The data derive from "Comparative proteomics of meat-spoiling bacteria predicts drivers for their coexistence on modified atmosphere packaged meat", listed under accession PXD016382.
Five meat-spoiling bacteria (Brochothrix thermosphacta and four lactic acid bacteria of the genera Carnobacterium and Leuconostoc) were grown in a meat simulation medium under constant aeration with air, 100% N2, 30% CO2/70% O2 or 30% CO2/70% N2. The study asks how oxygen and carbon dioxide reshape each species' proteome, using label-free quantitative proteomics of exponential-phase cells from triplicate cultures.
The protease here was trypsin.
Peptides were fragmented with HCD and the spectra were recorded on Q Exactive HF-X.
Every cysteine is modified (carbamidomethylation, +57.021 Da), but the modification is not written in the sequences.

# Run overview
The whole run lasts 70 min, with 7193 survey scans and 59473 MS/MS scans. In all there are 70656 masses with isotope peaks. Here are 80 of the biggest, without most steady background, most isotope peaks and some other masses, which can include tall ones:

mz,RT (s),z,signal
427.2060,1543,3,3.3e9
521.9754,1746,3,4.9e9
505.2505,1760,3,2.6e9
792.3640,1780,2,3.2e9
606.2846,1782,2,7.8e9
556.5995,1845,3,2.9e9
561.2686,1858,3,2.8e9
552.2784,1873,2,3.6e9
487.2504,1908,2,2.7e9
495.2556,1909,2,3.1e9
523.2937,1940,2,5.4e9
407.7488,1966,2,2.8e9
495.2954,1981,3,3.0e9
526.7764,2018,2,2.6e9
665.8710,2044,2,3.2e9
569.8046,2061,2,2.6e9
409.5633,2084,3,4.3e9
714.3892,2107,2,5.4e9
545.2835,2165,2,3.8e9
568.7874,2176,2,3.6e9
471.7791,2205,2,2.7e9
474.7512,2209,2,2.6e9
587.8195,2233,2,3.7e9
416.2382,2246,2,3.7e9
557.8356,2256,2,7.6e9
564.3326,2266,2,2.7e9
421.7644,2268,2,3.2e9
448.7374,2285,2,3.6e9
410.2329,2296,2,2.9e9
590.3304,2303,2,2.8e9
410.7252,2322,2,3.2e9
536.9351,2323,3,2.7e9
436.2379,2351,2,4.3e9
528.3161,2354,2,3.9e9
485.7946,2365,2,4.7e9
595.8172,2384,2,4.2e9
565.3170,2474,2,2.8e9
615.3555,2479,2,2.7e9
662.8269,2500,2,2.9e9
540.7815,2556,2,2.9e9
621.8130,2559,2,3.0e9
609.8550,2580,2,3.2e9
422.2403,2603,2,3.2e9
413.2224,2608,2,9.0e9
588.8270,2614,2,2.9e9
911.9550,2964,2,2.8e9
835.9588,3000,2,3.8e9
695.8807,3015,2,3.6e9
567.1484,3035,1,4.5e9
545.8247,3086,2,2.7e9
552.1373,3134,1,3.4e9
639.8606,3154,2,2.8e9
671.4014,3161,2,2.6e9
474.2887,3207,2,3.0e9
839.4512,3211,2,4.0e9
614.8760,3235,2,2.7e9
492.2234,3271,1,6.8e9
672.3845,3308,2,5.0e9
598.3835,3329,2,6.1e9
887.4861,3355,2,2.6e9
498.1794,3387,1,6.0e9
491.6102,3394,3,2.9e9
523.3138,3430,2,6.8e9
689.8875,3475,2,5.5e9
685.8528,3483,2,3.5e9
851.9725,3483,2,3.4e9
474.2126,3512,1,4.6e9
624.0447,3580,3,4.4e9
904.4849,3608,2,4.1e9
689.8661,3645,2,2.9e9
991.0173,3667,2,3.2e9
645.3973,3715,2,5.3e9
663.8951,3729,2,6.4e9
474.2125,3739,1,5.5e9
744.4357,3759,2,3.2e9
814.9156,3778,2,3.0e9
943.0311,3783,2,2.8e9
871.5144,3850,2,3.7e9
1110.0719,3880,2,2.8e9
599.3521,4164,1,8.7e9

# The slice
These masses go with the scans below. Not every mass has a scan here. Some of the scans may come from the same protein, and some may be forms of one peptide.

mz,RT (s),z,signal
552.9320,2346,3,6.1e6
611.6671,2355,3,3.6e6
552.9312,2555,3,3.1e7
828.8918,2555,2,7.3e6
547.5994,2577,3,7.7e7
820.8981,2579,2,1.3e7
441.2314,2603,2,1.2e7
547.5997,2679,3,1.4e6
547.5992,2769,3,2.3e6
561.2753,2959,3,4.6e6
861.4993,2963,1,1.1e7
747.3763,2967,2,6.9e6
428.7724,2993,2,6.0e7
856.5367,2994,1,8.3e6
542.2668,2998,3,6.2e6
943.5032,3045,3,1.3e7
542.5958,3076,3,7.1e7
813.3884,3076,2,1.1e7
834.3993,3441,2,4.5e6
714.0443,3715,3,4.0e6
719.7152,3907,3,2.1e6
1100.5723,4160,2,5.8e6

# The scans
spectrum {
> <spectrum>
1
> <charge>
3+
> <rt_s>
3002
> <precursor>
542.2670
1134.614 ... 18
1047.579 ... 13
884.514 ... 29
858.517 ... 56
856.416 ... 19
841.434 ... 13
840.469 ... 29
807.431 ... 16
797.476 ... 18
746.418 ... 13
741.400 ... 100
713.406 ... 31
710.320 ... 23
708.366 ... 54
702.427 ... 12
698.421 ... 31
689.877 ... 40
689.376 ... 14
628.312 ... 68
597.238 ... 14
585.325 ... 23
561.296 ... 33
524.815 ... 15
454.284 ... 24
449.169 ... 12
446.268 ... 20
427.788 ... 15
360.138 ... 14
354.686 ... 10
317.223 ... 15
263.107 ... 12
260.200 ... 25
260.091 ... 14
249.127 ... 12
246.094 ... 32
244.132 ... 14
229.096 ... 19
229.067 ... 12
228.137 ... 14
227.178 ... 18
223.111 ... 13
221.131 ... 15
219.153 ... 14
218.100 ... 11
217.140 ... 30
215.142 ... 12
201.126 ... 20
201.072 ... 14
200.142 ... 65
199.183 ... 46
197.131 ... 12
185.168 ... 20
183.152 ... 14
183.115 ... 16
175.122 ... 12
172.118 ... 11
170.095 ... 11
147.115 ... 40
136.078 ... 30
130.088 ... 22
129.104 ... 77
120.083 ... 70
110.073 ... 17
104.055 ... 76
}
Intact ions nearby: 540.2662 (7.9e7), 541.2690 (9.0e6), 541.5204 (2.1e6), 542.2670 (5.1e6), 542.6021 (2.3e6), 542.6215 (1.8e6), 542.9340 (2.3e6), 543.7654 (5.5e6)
Interpretation: MNNMSYSVLMHGLK
Probability correct: 99%
Other contenders: none close
Source protein: Large ribosomal subunit protein bL20 (rplT, A0A2R7ZZB3)
Assignments:
147.115,y1
260.200,y2
317.223,y3
454.284,y4
585.325,y5
797.476,y7
884.514,y8
1047.579,y9
1134.614,y10
246.094,b2
360.138,b3
129.104,y1-18
130.088,y1-17
229.067,b2-17
218.100,a2
104.055,imm. M
110.073,imm. H
136.078,imm. Y

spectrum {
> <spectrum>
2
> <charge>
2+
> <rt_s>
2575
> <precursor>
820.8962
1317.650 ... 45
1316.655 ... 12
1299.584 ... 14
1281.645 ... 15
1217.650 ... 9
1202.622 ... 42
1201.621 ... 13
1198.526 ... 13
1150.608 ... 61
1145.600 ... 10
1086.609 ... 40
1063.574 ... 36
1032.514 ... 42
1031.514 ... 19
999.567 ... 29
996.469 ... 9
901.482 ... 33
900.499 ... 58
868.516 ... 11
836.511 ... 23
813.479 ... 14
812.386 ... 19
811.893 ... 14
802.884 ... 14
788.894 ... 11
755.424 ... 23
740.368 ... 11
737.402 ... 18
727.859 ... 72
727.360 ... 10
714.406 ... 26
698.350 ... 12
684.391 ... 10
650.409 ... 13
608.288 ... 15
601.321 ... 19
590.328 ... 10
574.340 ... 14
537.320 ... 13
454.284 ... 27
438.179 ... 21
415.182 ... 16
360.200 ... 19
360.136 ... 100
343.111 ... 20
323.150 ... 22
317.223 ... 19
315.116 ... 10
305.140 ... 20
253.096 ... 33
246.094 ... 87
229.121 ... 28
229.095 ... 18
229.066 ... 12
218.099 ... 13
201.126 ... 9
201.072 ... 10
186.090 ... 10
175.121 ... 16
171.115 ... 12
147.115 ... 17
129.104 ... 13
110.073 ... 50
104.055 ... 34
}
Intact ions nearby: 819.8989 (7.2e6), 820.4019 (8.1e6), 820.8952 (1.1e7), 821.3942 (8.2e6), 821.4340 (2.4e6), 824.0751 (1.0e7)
Against scan 1, this peptide measures about 16.00 Da heavier. Shared peaks include scan 1's b2, b3, y1, y3 and y4. Moved by the same mass: scan 1's y5 to 601.321, y7 to 813.479, y9 to 1063.574, y10 to 1150.608.
Interpretation: MNNMSYSVLM[Oxidation]HGLK
Probability correct: 99%
Other contenders: none close
Source protein: Large ribosomal subunit protein bL20 (rplT, A0A2R7ZZB3)
Assignments:
147.115,y1
317.223,y3
454.284,y4
601.321,y5
714.406,y6
813.479,y7
1063.574,y9
1150.608,y10
1281.645,y11
698.350,y12^2
246.094,b2
360.136,b3
129.104,y1-18
537.320,y5-64
650.409,y6-64
836.511,y8-64
1086.609,y10-64
1217.650,y11-64
229.066,b2-17
343.111,b3-17
218.099,a2
788.894,prec-64^2
811.893,prec-18^2
812.386,prec-17^2
171.115,internal GL
229.095,internal NN
360.200,internal VLM[Oxidation]
104.055,imm. M
110.073,imm. H

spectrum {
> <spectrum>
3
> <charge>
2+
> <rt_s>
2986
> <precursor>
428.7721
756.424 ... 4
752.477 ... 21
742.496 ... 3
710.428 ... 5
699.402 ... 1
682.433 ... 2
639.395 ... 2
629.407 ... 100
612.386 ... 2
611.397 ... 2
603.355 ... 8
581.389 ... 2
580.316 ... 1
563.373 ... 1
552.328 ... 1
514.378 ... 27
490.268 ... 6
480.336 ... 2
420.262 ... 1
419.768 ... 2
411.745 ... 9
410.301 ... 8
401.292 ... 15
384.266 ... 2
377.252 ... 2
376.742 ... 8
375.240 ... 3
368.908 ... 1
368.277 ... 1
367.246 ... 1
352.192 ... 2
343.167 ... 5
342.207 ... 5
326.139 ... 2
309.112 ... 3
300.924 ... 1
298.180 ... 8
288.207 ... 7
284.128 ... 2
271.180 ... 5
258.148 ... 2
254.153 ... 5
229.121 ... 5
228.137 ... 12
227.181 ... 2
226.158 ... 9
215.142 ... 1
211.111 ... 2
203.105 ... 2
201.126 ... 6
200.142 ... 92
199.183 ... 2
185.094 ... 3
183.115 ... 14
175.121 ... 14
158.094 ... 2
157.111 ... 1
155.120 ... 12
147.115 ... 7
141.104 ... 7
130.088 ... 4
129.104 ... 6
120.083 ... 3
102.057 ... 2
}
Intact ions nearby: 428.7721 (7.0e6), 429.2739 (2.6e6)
Interpretation: NIDILIR
Probability correct: 99%
Other contenders: none close
Source protein: Glycosyltransferase (CKN69_00195, A0A7Z8G679)
Assignments:
175.121,y1
288.207,y2
401.292,y3
514.378,y4
629.407,y5
742.496,y6
228.137,b2
343.167,b3
157.111,y1-18
158.094,y1-17
271.180,y2-17
384.266,y3-17
611.397,y5-18
612.386,y5-17
211.111,b2-17
326.139,b3-17
200.142,a2
419.768,prec-18^2
420.262,prec-17^2
201.126,internal ID-28
229.121,internal ID
342.207,internal IDI

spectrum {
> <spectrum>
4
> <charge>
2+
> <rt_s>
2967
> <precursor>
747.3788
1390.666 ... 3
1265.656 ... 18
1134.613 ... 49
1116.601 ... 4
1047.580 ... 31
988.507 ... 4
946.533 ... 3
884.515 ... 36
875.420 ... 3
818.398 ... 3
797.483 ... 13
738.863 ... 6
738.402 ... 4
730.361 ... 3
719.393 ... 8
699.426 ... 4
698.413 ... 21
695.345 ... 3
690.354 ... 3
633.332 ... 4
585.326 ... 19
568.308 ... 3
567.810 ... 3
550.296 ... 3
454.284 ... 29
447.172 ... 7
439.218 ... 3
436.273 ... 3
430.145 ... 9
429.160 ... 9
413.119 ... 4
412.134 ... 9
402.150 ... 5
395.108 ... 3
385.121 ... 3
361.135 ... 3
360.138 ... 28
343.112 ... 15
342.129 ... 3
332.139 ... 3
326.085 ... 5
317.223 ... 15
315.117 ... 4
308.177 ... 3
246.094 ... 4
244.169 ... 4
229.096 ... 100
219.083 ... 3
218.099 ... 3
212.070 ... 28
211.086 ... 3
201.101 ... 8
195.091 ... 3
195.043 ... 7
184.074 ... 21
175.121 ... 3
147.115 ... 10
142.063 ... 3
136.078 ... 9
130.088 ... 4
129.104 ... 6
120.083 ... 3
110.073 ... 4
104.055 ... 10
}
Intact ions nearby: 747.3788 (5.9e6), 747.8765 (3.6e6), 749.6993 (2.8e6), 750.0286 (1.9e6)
Relative to scan 1, this peptide measures about 131.04 Da lighter. Recurring here: scan 1's y1, y3, y4, y5, y7, y8, y9 and y10. Moved by the same mass: that scan's b3 to 229.096 (b2 here).
Interpretation: NNMSYSVLMHGLK
Probability correct: 99%
Other contenders: none close
Source protein: Large ribosomal subunit protein bL20 (rplT, A0A2R7ZZB3)
Assignments:
147.115,y1
317.223,y3
454.284,y4
585.326,y5
698.413,y6
797.483,y7
884.515,y8
1047.580,y9
1134.613,y10
567.810,y10^2
1265.656,y11
633.332,y11^2
690.354,y12^2
229.096,b2
360.138,b3
447.172,b4
129.104,y1-18
130.088,y1-17
436.273,y4-18
1116.601,y10-18
211.086,b2-18
212.070,b2-17
342.129,b3-18
343.112,b3-17
429.160,b4-18
430.145,b4-17
201.101,a2
332.139,a3
738.863,prec-17^2
195.091,internal HG
218.099,internal NM-28
219.083,internal MS
246.094,internal NM
308.177,internal HGL
439.218,internal LMHG
104.055,imm. M
110.073,imm. H
136.078,imm. Y
568.308,y10^2 isotope

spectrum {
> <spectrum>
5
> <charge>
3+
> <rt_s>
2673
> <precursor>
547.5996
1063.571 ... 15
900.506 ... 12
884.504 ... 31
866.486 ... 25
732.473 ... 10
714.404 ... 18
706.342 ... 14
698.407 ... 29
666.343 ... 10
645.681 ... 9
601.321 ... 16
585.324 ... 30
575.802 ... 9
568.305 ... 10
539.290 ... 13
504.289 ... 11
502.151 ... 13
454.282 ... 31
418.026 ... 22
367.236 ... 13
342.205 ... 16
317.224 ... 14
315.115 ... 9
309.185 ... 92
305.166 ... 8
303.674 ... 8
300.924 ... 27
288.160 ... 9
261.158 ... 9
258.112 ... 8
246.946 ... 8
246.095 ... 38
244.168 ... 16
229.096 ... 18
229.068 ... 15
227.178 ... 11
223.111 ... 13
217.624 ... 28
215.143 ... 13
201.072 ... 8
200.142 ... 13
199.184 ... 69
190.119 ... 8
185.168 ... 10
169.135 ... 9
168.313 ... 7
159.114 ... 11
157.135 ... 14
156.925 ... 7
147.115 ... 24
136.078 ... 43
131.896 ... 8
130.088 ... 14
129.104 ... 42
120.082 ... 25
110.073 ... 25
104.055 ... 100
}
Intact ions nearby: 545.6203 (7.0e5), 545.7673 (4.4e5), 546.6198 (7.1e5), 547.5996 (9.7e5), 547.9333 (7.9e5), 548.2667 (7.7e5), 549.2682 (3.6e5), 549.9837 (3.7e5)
The same neutral mass as scan 2, at another charge, but 2 min later. Shared peaks include that scan's b2, y1, y3, y4, y5, y6 and y9.
Interpretation: MNNMSYSVLM[Oxidation]HGLK
Probability correct: 98%
Other contenders: none close
Source protein: Large ribosomal subunit protein bL20 (rplT, A0A2R7ZZB3)
Assignments:
147.115,y1
317.224,y3
159.114,y3^2
454.282,y4
601.321,y5
714.404,y6
900.506,y8
1063.571,y9
575.802,y10^2
246.095,b2
129.104,y1-18
130.088,y1-17
229.068,b2-17
104.055,imm. M
110.073,imm. H
136.078,imm. Y

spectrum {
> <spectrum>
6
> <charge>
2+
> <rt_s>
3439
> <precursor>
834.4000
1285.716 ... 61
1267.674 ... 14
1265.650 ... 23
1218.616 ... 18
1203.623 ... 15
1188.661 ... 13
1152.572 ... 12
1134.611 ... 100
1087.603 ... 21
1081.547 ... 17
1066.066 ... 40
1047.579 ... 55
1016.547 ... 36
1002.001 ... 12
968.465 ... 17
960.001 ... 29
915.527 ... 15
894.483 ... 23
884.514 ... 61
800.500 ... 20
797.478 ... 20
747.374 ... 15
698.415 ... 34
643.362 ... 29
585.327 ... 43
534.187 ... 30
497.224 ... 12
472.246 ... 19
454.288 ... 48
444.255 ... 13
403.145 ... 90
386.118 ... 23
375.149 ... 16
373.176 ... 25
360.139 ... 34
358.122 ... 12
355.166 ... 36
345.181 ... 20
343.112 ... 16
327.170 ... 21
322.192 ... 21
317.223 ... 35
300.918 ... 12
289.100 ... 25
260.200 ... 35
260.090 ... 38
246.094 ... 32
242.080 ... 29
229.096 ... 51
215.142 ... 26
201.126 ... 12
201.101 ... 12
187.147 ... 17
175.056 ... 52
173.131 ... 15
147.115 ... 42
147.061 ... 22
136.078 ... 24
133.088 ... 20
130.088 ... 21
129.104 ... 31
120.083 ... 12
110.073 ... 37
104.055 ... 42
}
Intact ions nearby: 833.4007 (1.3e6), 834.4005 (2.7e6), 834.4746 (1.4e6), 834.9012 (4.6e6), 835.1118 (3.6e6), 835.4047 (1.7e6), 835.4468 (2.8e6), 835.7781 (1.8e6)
Against scan 1, the neutral mass is about 43.01 Da heavier. Shared peaks include scan 1's y2, y3, y4, y5, y7, y8, y9 and y10. Moved by the same mass: that scan's b2 to 289.100, b3 to 403.145.
Interpretation: [Carbamyl]-MNNMSYSVLMHGLK
Probability correct: 90%
Other contenders: none close
Source protein: Large ribosomal subunit protein bL20 (rplT, A0A2R7ZZB3)
Assignments:
147.115,y1
260.200,y2
317.223,y3
454.288,y4
585.327,y5
698.415,y6
797.478,y7
884.514,y8
1047.579,y9
1134.611,y10
1265.650,y11
747.374,y13^2
175.056,b1
289.100,b2
403.145,b3
534.187,b4
129.104,y1-18
130.088,y1-17
386.118,b3-17
147.061,a1
375.149,a3
201.101,internal NN-28
229.096,internal NN
246.094,internal NM
360.139,internal NNM
104.055,imm. M
110.073,imm. H
136.078,imm. Y

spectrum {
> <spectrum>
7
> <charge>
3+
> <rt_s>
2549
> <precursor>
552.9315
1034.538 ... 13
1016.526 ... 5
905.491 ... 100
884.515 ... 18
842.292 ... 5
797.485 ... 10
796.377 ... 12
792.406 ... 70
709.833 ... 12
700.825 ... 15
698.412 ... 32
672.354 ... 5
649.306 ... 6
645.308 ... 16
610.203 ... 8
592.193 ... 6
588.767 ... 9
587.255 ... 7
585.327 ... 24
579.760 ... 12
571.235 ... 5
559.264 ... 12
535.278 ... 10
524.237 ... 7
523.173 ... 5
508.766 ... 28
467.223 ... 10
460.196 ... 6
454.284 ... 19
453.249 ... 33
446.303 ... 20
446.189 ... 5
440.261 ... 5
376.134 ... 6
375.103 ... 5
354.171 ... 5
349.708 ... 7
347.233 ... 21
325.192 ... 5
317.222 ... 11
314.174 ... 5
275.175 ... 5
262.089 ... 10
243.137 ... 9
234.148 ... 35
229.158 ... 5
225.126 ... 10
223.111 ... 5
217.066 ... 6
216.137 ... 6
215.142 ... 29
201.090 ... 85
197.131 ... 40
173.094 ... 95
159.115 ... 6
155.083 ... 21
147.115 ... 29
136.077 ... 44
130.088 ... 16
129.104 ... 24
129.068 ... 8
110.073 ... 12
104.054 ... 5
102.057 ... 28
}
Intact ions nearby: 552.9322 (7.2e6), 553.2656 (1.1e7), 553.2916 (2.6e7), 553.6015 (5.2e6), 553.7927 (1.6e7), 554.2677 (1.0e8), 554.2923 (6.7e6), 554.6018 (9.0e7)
Compared with scan 2, the neutral mass is about 15.99 Da heavier. Recurring here: scan 2's y1, y3 and y4. Shifted by that mass: that scan's b2 to 262.089, b3 to 376.134.
Interpretation: M[Oxidation]NNM[Oxidation]SYSVLMHGLK
Probability correct: 99%
Other contenders: none close
Source protein: Large ribosomal subunit protein bL20 (rplT, A0A2R7ZZB3)
Assignments:
147.115,y1
317.222,y3
159.115,y3^2
454.284,y4
585.327,y5
698.412,y6
349.708,y6^2
797.485,y7
884.515,y8
262.089,b2
376.134,b3
523.173,b4
610.203,b5
129.104,y1-18
130.088,y1-17
592.193,b5-18
842.292,b7-18
104.054,imm. M
110.073,imm. H
136.077,imm. Y

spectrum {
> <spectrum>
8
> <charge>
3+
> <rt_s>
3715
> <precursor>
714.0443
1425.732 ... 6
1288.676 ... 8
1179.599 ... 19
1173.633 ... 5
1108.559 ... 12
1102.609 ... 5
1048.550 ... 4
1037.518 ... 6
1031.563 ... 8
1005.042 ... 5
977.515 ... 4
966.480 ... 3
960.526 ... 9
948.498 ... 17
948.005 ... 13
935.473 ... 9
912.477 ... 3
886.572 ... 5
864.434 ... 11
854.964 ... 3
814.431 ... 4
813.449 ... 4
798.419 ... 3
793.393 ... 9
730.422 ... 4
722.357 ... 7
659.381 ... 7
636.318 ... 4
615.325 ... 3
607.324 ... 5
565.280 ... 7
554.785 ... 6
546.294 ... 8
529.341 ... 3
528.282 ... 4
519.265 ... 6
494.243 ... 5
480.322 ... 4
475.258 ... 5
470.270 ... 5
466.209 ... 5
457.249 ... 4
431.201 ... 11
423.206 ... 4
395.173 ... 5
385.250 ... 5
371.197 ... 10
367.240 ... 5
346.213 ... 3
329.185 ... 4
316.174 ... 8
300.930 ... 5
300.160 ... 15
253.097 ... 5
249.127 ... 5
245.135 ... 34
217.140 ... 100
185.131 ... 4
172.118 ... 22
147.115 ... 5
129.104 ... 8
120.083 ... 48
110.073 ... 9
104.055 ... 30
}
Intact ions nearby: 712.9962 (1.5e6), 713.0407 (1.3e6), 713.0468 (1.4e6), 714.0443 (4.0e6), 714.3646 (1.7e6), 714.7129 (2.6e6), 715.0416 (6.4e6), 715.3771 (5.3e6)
Interpretation: unknown

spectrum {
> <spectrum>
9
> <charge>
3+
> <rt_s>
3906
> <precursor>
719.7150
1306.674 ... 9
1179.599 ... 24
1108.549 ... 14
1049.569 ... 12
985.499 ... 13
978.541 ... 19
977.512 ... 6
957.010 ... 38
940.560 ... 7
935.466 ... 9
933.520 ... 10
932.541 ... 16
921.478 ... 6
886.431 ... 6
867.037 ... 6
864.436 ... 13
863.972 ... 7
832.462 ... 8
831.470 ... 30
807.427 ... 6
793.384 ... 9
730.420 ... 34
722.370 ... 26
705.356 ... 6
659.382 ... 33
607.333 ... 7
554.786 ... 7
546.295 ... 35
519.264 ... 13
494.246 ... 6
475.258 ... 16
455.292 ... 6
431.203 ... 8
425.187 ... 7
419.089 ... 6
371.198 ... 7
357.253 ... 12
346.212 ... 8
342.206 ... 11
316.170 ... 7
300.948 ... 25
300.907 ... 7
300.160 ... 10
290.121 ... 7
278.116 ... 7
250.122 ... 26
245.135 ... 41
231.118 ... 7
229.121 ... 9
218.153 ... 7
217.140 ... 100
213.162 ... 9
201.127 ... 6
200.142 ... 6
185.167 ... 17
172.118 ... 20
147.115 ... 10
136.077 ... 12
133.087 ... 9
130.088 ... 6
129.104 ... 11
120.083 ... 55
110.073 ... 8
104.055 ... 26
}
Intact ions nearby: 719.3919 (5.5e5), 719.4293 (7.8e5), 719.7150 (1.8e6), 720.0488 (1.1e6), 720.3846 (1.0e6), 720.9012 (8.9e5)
Interpretation: MLADIAVHDAAAFTALAEQAK
Probability correct: 99%
Other contenders: none close
Source protein: Large ribosomal subunit protein bL20 (rplT, A0A2R7ZZB3)
Assignments:
147.115,y1
218.153,y2
346.212,y3
475.258,y4
546.295,y5
659.382,y6
730.420,y7
831.470,y8
978.541,y9
1049.569,y10
1306.674,y13
722.370,y14^2
807.427,y16^2
863.972,y17^2
921.478,y18^2
957.010,y19^2
245.135,b2
316.170,b3
431.203,b4
519.264,b10^2
1108.549,b11
554.786,b11^2
1179.599,b12
129.104,y1-18
130.088,y1-17
200.142,y2-18
201.127,y2-17
705.356,b14-18^2
217.140,a2
229.121,internal DI
300.160,internal LAD
371.198,internal ADIA
104.055,imm. M
110.073,imm. H
120.083,imm. F

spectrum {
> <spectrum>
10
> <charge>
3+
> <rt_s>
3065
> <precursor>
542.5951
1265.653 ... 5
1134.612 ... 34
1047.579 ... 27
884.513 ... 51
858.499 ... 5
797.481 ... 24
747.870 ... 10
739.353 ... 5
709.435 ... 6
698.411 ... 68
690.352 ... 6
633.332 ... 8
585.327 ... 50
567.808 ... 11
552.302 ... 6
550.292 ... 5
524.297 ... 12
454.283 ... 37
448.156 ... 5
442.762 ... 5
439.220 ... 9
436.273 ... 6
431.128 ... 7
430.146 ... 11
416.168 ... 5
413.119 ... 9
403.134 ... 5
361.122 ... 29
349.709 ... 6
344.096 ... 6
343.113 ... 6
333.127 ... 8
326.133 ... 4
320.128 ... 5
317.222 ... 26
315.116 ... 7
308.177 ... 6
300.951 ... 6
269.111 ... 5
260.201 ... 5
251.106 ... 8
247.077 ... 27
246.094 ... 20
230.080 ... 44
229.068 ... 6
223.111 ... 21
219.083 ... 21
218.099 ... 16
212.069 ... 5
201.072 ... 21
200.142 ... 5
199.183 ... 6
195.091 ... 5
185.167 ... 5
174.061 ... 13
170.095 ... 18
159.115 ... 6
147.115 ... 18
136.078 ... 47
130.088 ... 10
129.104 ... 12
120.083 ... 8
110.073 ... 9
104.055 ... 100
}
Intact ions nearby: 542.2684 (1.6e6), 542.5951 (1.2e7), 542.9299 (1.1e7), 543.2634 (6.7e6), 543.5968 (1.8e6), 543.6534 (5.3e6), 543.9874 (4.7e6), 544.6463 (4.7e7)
Relative to scan 1, the neutral mass is about 0.98 Da heavier. Recurring here: that scan's y2, y3, y4, y5, y7, y8, y9 and y10. Moved by the same mass: scan 1's b2 to 247.077, b3 to 361.122.
Interpretation: MN[Deamidated]NMSYSVLMHGLK
Probability correct: 70%
Other contenders: MNN[Deamidated]MSYSVLMHGLK (prob. 30%)
Source protein: Large ribosomal subunit protein bL20 (rplT, A0A2R7ZZB3)
Assignments for the first candidate:
147.115,y1
260.201,y2
317.222,y3
159.115,y3^2
454.283,y4
585.327,y5
698.411,y6
349.709,y6^2
797.481,y7
884.513,y8
442.762,y8^2
1047.579,y9
524.297,y9^2
1134.612,y10
567.808,y10^2
1265.653,y11
633.332,y11^2
690.352,y12^2
747.870,y13^2
247.077,b2
361.122,b3
129.104,y1-18
130.088,y1-17
436.273,y4-18
739.353,y13-17^2
229.068,b2-18
343.113,b3-18
344.096,b3-17
219.083,a2
333.127,a3
195.091,internal HG
218.099,internal NM-28
223.111,internal SY-28
230.080,internal N[Deamidated]N
246.094,internal NM
251.106,internal SY
269.111,internal MH
308.177,internal HGL
326.133,internal MHG
439.220,internal LMHG
448.156,internal N[Deamidated]NMS
104.055,imm. M
110.073,imm. H
136.078,imm. Y

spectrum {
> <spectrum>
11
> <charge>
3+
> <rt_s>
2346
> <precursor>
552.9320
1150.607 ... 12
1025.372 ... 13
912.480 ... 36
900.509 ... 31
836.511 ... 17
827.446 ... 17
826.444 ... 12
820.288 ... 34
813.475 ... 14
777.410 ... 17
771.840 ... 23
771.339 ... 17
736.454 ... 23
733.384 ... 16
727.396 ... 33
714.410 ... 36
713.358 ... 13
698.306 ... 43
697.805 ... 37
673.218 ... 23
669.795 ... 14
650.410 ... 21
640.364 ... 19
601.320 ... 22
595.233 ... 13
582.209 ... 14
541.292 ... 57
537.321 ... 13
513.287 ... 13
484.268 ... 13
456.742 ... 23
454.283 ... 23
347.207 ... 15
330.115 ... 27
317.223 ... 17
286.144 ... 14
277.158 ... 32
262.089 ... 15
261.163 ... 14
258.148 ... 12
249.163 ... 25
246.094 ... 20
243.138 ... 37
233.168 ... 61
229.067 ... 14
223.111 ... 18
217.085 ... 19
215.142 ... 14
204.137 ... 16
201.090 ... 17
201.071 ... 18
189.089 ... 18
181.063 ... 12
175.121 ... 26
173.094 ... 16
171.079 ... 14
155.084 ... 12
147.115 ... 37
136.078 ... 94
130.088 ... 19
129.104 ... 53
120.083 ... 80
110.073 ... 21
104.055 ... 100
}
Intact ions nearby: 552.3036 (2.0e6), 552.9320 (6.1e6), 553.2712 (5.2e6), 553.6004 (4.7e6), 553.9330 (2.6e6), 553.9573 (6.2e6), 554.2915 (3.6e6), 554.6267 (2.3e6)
The same precursor as scan 7, but 3 min earlier. A modification may sit on another residue here, which would move the fragments between the two sites. The peaks in common include scan 7's y1, y3 and y4.
Interpretation: MNNM[Oxidation]SYSVLM[Oxidation]HGLK
Probability correct: 95%
Other contenders: none close
Source protein: Large ribosomal subunit protein bL20 (rplT, A0A2R7ZZB3)
Assignments:
147.115,y1
317.223,y3
454.283,y4
601.320,y5
714.410,y6
813.475,y7
900.509,y8
1150.607,y10
246.094,b2
129.104,y1-18
130.088,y1-17
537.321,y5-64
650.410,y6-64
836.511,y8-64
229.067,b2-17
104.055,imm. M
110.073,imm. H
136.078,imm. Y

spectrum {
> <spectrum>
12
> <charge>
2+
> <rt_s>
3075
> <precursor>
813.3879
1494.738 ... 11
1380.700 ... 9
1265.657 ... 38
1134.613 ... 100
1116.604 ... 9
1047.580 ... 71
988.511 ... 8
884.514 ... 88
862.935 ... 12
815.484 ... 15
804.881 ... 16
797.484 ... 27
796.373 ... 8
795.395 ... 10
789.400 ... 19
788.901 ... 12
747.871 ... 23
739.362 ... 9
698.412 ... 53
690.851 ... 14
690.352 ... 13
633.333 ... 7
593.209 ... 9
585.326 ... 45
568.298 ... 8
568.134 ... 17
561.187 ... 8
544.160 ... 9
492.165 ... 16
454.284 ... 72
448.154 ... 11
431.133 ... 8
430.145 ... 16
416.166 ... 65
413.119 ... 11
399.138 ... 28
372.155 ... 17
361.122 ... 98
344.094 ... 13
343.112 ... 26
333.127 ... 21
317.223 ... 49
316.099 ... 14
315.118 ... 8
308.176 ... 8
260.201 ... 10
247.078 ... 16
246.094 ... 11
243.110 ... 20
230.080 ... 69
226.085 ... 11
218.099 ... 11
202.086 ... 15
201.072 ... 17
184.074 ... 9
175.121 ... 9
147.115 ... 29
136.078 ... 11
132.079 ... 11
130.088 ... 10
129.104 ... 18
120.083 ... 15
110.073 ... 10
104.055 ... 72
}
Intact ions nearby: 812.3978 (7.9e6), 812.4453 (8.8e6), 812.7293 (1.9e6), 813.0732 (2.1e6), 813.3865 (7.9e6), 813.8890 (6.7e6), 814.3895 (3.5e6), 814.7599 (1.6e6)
Against scan 1, this peptide measures about 0.98 Da heavier. Recurring here: scan 1's y2, y3, y4, y5, y7, y8, y9 and y10. Shifted by that mass: scan 1's b2 to 247.078, b3 to 361.122.
Interpretation: MN[Deamidated]NMSYSVLMHGLK
Probability correct: 70%
Other contenders: MNN[Deamidated]MSYSVLMHGLK (prob. 25%)
Source protein: Large ribosomal subunit protein bL20 (rplT, A0A2R7ZZB3)
Assignments for the first candidate:
147.115,y1
260.201,y2
317.223,y3
454.284,y4
585.326,y5
698.412,y6
797.484,y7
884.514,y8
1047.580,y9
1134.613,y10
1265.657,y11
633.333,y11^2
690.352,y12^2
1494.738,y13
747.871,y13^2
247.078,b2
361.122,b3
492.165,b4
129.104,y1-18
130.088,y1-17
568.298,y5-17
1116.604,y10-18
343.112,b3-18
344.094,b3-17
561.187,b5-18
333.127,a3
804.881,prec-17^2
202.086,internal N[Deamidated]N-28
218.099,internal NM-28
230.080,internal N[Deamidated]N
246.094,internal NM
308.176,internal HGL
448.154,internal N[Deamidated]NMS
104.055,imm. M
110.073,imm. H
136.078,imm. Y
690.851,y12^2 isotope

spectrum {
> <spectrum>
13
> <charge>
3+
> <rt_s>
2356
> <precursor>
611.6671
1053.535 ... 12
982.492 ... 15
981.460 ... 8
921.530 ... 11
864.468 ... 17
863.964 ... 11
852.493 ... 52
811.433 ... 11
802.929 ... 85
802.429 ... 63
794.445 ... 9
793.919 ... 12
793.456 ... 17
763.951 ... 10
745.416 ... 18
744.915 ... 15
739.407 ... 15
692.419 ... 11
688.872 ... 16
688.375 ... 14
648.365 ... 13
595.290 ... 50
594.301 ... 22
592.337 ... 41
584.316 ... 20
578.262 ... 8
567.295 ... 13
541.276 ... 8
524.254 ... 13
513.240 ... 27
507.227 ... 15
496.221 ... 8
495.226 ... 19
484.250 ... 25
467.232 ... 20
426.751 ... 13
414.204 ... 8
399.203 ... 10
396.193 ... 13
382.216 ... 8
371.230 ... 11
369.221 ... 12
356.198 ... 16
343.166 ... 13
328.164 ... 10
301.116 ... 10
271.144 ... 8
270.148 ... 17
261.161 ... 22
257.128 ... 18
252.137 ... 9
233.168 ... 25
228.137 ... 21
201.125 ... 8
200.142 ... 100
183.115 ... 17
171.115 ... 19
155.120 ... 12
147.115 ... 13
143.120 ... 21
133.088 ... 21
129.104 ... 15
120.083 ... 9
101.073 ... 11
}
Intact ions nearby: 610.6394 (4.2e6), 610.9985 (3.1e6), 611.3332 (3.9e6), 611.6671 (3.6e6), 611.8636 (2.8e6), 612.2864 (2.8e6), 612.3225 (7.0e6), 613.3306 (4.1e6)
Interpretation: NIDILIRDDGSKDQTK isolated at M+2
Probability correct: 75%
Other contenders: none close
Source protein: Glycosyltransferase (CKN69_00195, A0A7Z8G679), if the peptide is right
Assignments:
147.115,y1
688.375,y12^2
744.915,y13^2
802.429,y14^2
228.137,b2
343.166,b3
129.104,y1-18
793.919,y14-17^2
200.142,a2
101.073,imm. Q
688.872,y12^2 isotope
745.416,y13^2 isotope
802.929,y14^2 isotope

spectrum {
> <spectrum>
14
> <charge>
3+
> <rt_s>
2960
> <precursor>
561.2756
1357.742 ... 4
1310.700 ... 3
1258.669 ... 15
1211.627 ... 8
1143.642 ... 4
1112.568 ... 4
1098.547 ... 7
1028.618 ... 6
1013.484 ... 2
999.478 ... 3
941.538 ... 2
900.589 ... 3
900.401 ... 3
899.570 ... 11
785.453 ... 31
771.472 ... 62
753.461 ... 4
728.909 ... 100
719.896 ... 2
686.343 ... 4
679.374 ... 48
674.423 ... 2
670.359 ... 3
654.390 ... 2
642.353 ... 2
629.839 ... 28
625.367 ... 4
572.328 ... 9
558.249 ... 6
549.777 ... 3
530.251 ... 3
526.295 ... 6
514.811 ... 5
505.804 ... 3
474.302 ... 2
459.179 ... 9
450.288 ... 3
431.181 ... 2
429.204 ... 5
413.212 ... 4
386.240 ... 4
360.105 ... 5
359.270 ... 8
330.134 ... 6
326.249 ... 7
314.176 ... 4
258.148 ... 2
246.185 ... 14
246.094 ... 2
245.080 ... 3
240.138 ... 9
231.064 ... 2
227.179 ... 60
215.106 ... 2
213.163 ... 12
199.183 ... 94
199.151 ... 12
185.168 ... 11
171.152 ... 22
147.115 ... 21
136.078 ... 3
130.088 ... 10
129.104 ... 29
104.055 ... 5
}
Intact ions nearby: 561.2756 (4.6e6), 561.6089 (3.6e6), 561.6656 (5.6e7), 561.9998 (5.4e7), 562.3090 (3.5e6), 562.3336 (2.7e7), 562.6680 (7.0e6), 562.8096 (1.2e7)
Interpretation: unidentified

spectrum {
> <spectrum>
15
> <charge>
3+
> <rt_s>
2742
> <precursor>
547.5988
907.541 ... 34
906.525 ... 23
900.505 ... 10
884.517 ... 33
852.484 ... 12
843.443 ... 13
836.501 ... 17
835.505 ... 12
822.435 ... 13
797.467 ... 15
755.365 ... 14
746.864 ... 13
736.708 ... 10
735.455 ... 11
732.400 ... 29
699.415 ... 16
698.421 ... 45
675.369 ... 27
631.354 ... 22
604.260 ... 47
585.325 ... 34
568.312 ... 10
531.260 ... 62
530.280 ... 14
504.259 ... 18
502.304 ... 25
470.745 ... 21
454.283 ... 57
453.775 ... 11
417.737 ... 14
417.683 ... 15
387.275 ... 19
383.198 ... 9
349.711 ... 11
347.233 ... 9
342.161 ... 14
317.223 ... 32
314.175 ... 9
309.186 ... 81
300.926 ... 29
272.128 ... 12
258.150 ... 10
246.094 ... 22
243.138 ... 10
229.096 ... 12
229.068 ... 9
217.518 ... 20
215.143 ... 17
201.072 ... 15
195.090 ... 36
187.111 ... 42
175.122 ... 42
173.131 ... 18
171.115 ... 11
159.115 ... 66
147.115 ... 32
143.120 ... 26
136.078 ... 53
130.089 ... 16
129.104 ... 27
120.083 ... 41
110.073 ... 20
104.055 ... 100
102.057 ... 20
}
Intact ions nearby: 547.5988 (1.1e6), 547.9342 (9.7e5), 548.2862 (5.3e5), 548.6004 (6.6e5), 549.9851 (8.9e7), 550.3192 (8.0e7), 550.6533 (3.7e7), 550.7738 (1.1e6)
Same precursor as scan 5. A modification may sit on another residue here, which would move the fragments between the two sites. Recurring here: scan 5's b2, y1, y3, y3^2 and y4.
Interpretation: MNNM[Oxidation]SYSVLMHGLK
Probability correct: 99%
Other contenders: none close
Source protein: Large ribosomal subunit protein bL20 (rplT, A0A2R7ZZB3)
Assignments:
147.115,y1
317.223,y3
159.115,y3^2
454.283,y4
585.325,y5
349.711,y6^2
884.517,y8
755.365,y13^2
246.094,b2
129.104,y1-18
130.089,y1-17
746.864,y13-17^2
229.068,b2-17
104.055,imm. M
110.073,imm. H
136.078,imm. Y

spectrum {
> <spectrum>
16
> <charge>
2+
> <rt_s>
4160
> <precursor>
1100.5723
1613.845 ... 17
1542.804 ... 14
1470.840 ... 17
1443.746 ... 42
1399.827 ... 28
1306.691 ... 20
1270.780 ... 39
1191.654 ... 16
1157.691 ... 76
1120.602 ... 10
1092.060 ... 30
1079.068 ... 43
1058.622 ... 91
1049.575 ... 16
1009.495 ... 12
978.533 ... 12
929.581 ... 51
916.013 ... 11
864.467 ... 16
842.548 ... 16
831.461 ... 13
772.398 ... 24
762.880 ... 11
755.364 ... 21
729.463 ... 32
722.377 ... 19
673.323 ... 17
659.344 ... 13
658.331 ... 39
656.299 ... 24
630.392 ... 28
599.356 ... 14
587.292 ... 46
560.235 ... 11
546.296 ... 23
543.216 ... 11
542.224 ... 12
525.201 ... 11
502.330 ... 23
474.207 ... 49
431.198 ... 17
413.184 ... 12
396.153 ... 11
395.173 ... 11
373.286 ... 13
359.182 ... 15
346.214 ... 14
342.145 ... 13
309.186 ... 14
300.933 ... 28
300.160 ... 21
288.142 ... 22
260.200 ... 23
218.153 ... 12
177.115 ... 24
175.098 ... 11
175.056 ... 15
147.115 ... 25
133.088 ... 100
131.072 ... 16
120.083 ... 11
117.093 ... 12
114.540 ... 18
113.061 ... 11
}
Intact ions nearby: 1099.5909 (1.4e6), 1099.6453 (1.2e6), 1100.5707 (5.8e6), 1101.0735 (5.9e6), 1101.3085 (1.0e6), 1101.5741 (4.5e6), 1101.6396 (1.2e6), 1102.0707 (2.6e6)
Against scan 9, this peptide measures about 43.01 Da heavier. Shared peaks include that scan's y2, y3, y5, y8, y9, y10, y13 and y14^2. Moved by the same mass: that scan's b2 to 288.142, b3 to 359.182, b4 to 474.207.
Interpretation: [Carbamyl]-MLADIAVHDAAAFTALAEQAK
Probability correct: 90%
Other contenders: none close
Source protein: Large ribosomal subunit protein bL20 (rplT, A0A2R7ZZB3)
Assignments:
147.115,y1
218.153,y2
346.214,y3
546.296,y5
831.461,y8
978.533,y9
1049.575,y10
1120.602,y11
1191.654,y12
1306.691,y13
1443.746,y14
722.377,y14^2
1542.804,y15
1613.845,y16
175.056,b1
288.142,b2
359.182,b3
474.207,b4
587.292,b5
658.331,b6
1009.495,b9
1092.060,prec-17^2
300.160,internal LAD
395.173,internal HDAA
120.083,imm. F

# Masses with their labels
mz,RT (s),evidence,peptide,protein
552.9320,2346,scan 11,MNNM[Oxidation]SYSVLM[Oxidation]HGLK,rplT
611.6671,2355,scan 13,NIDILIRDDGSKDQTK isolated at M+2 (uncertain),"Glycosyltransferase (A0A7Z8G679), if the peptide is right"
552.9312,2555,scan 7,M[Oxidation]NNM[Oxidation]SYSVLMHGLK,rplT
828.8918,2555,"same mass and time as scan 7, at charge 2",M[Oxidation]NNM[Oxidation]SYSVLMHGLK,rplT
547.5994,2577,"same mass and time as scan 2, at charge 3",MNNMSYSVLM[Oxidation]HGLK,rplT
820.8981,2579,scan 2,MNNMSYSVLM[Oxidation]HGLK,rplT
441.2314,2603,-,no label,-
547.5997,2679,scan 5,MNNMSYSVLM[Oxidation]HGLK,rplT
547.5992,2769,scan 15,MNNM[Oxidation]SYSVLMHGLK,rplT
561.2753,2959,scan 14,no label,-
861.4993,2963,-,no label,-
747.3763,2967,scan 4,NNMSYSVLMHGLK,rplT
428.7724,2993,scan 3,NIDILIR,Glycosyltransferase (A0A7Z8G679)
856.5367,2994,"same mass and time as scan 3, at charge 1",NIDILIR,Glycosyltransferase (A0A7Z8G679)
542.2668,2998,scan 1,MNNMSYSVLMHGLK,rplT
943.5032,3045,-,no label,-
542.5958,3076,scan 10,MN[Deamidated]NMSYSVLMHGLK (site uncertain),rplT
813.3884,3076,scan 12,MN[Deamidated]NMSYSVLMHGLK (site uncertain),rplT
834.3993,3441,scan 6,[Carbamyl]-MNNMSYSVLMHGLK,rplT
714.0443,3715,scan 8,no label,-
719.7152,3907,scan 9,MLADIAVHDAAAFTALAEQAK,rplT
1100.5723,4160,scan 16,[Carbamyl]-MLADIAVHDAAAFTALAEQAK,rplT

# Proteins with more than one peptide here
- Scans 1, 2, 4, 5, 6, 7, 9, 10, 11, 12, 15 and 16: 3 peptides of Large ribosomal subunit protein bL20 (rplT, A0A2R7ZZB3). These scans cover residues 71-84 and 94-114 of its 119 residues.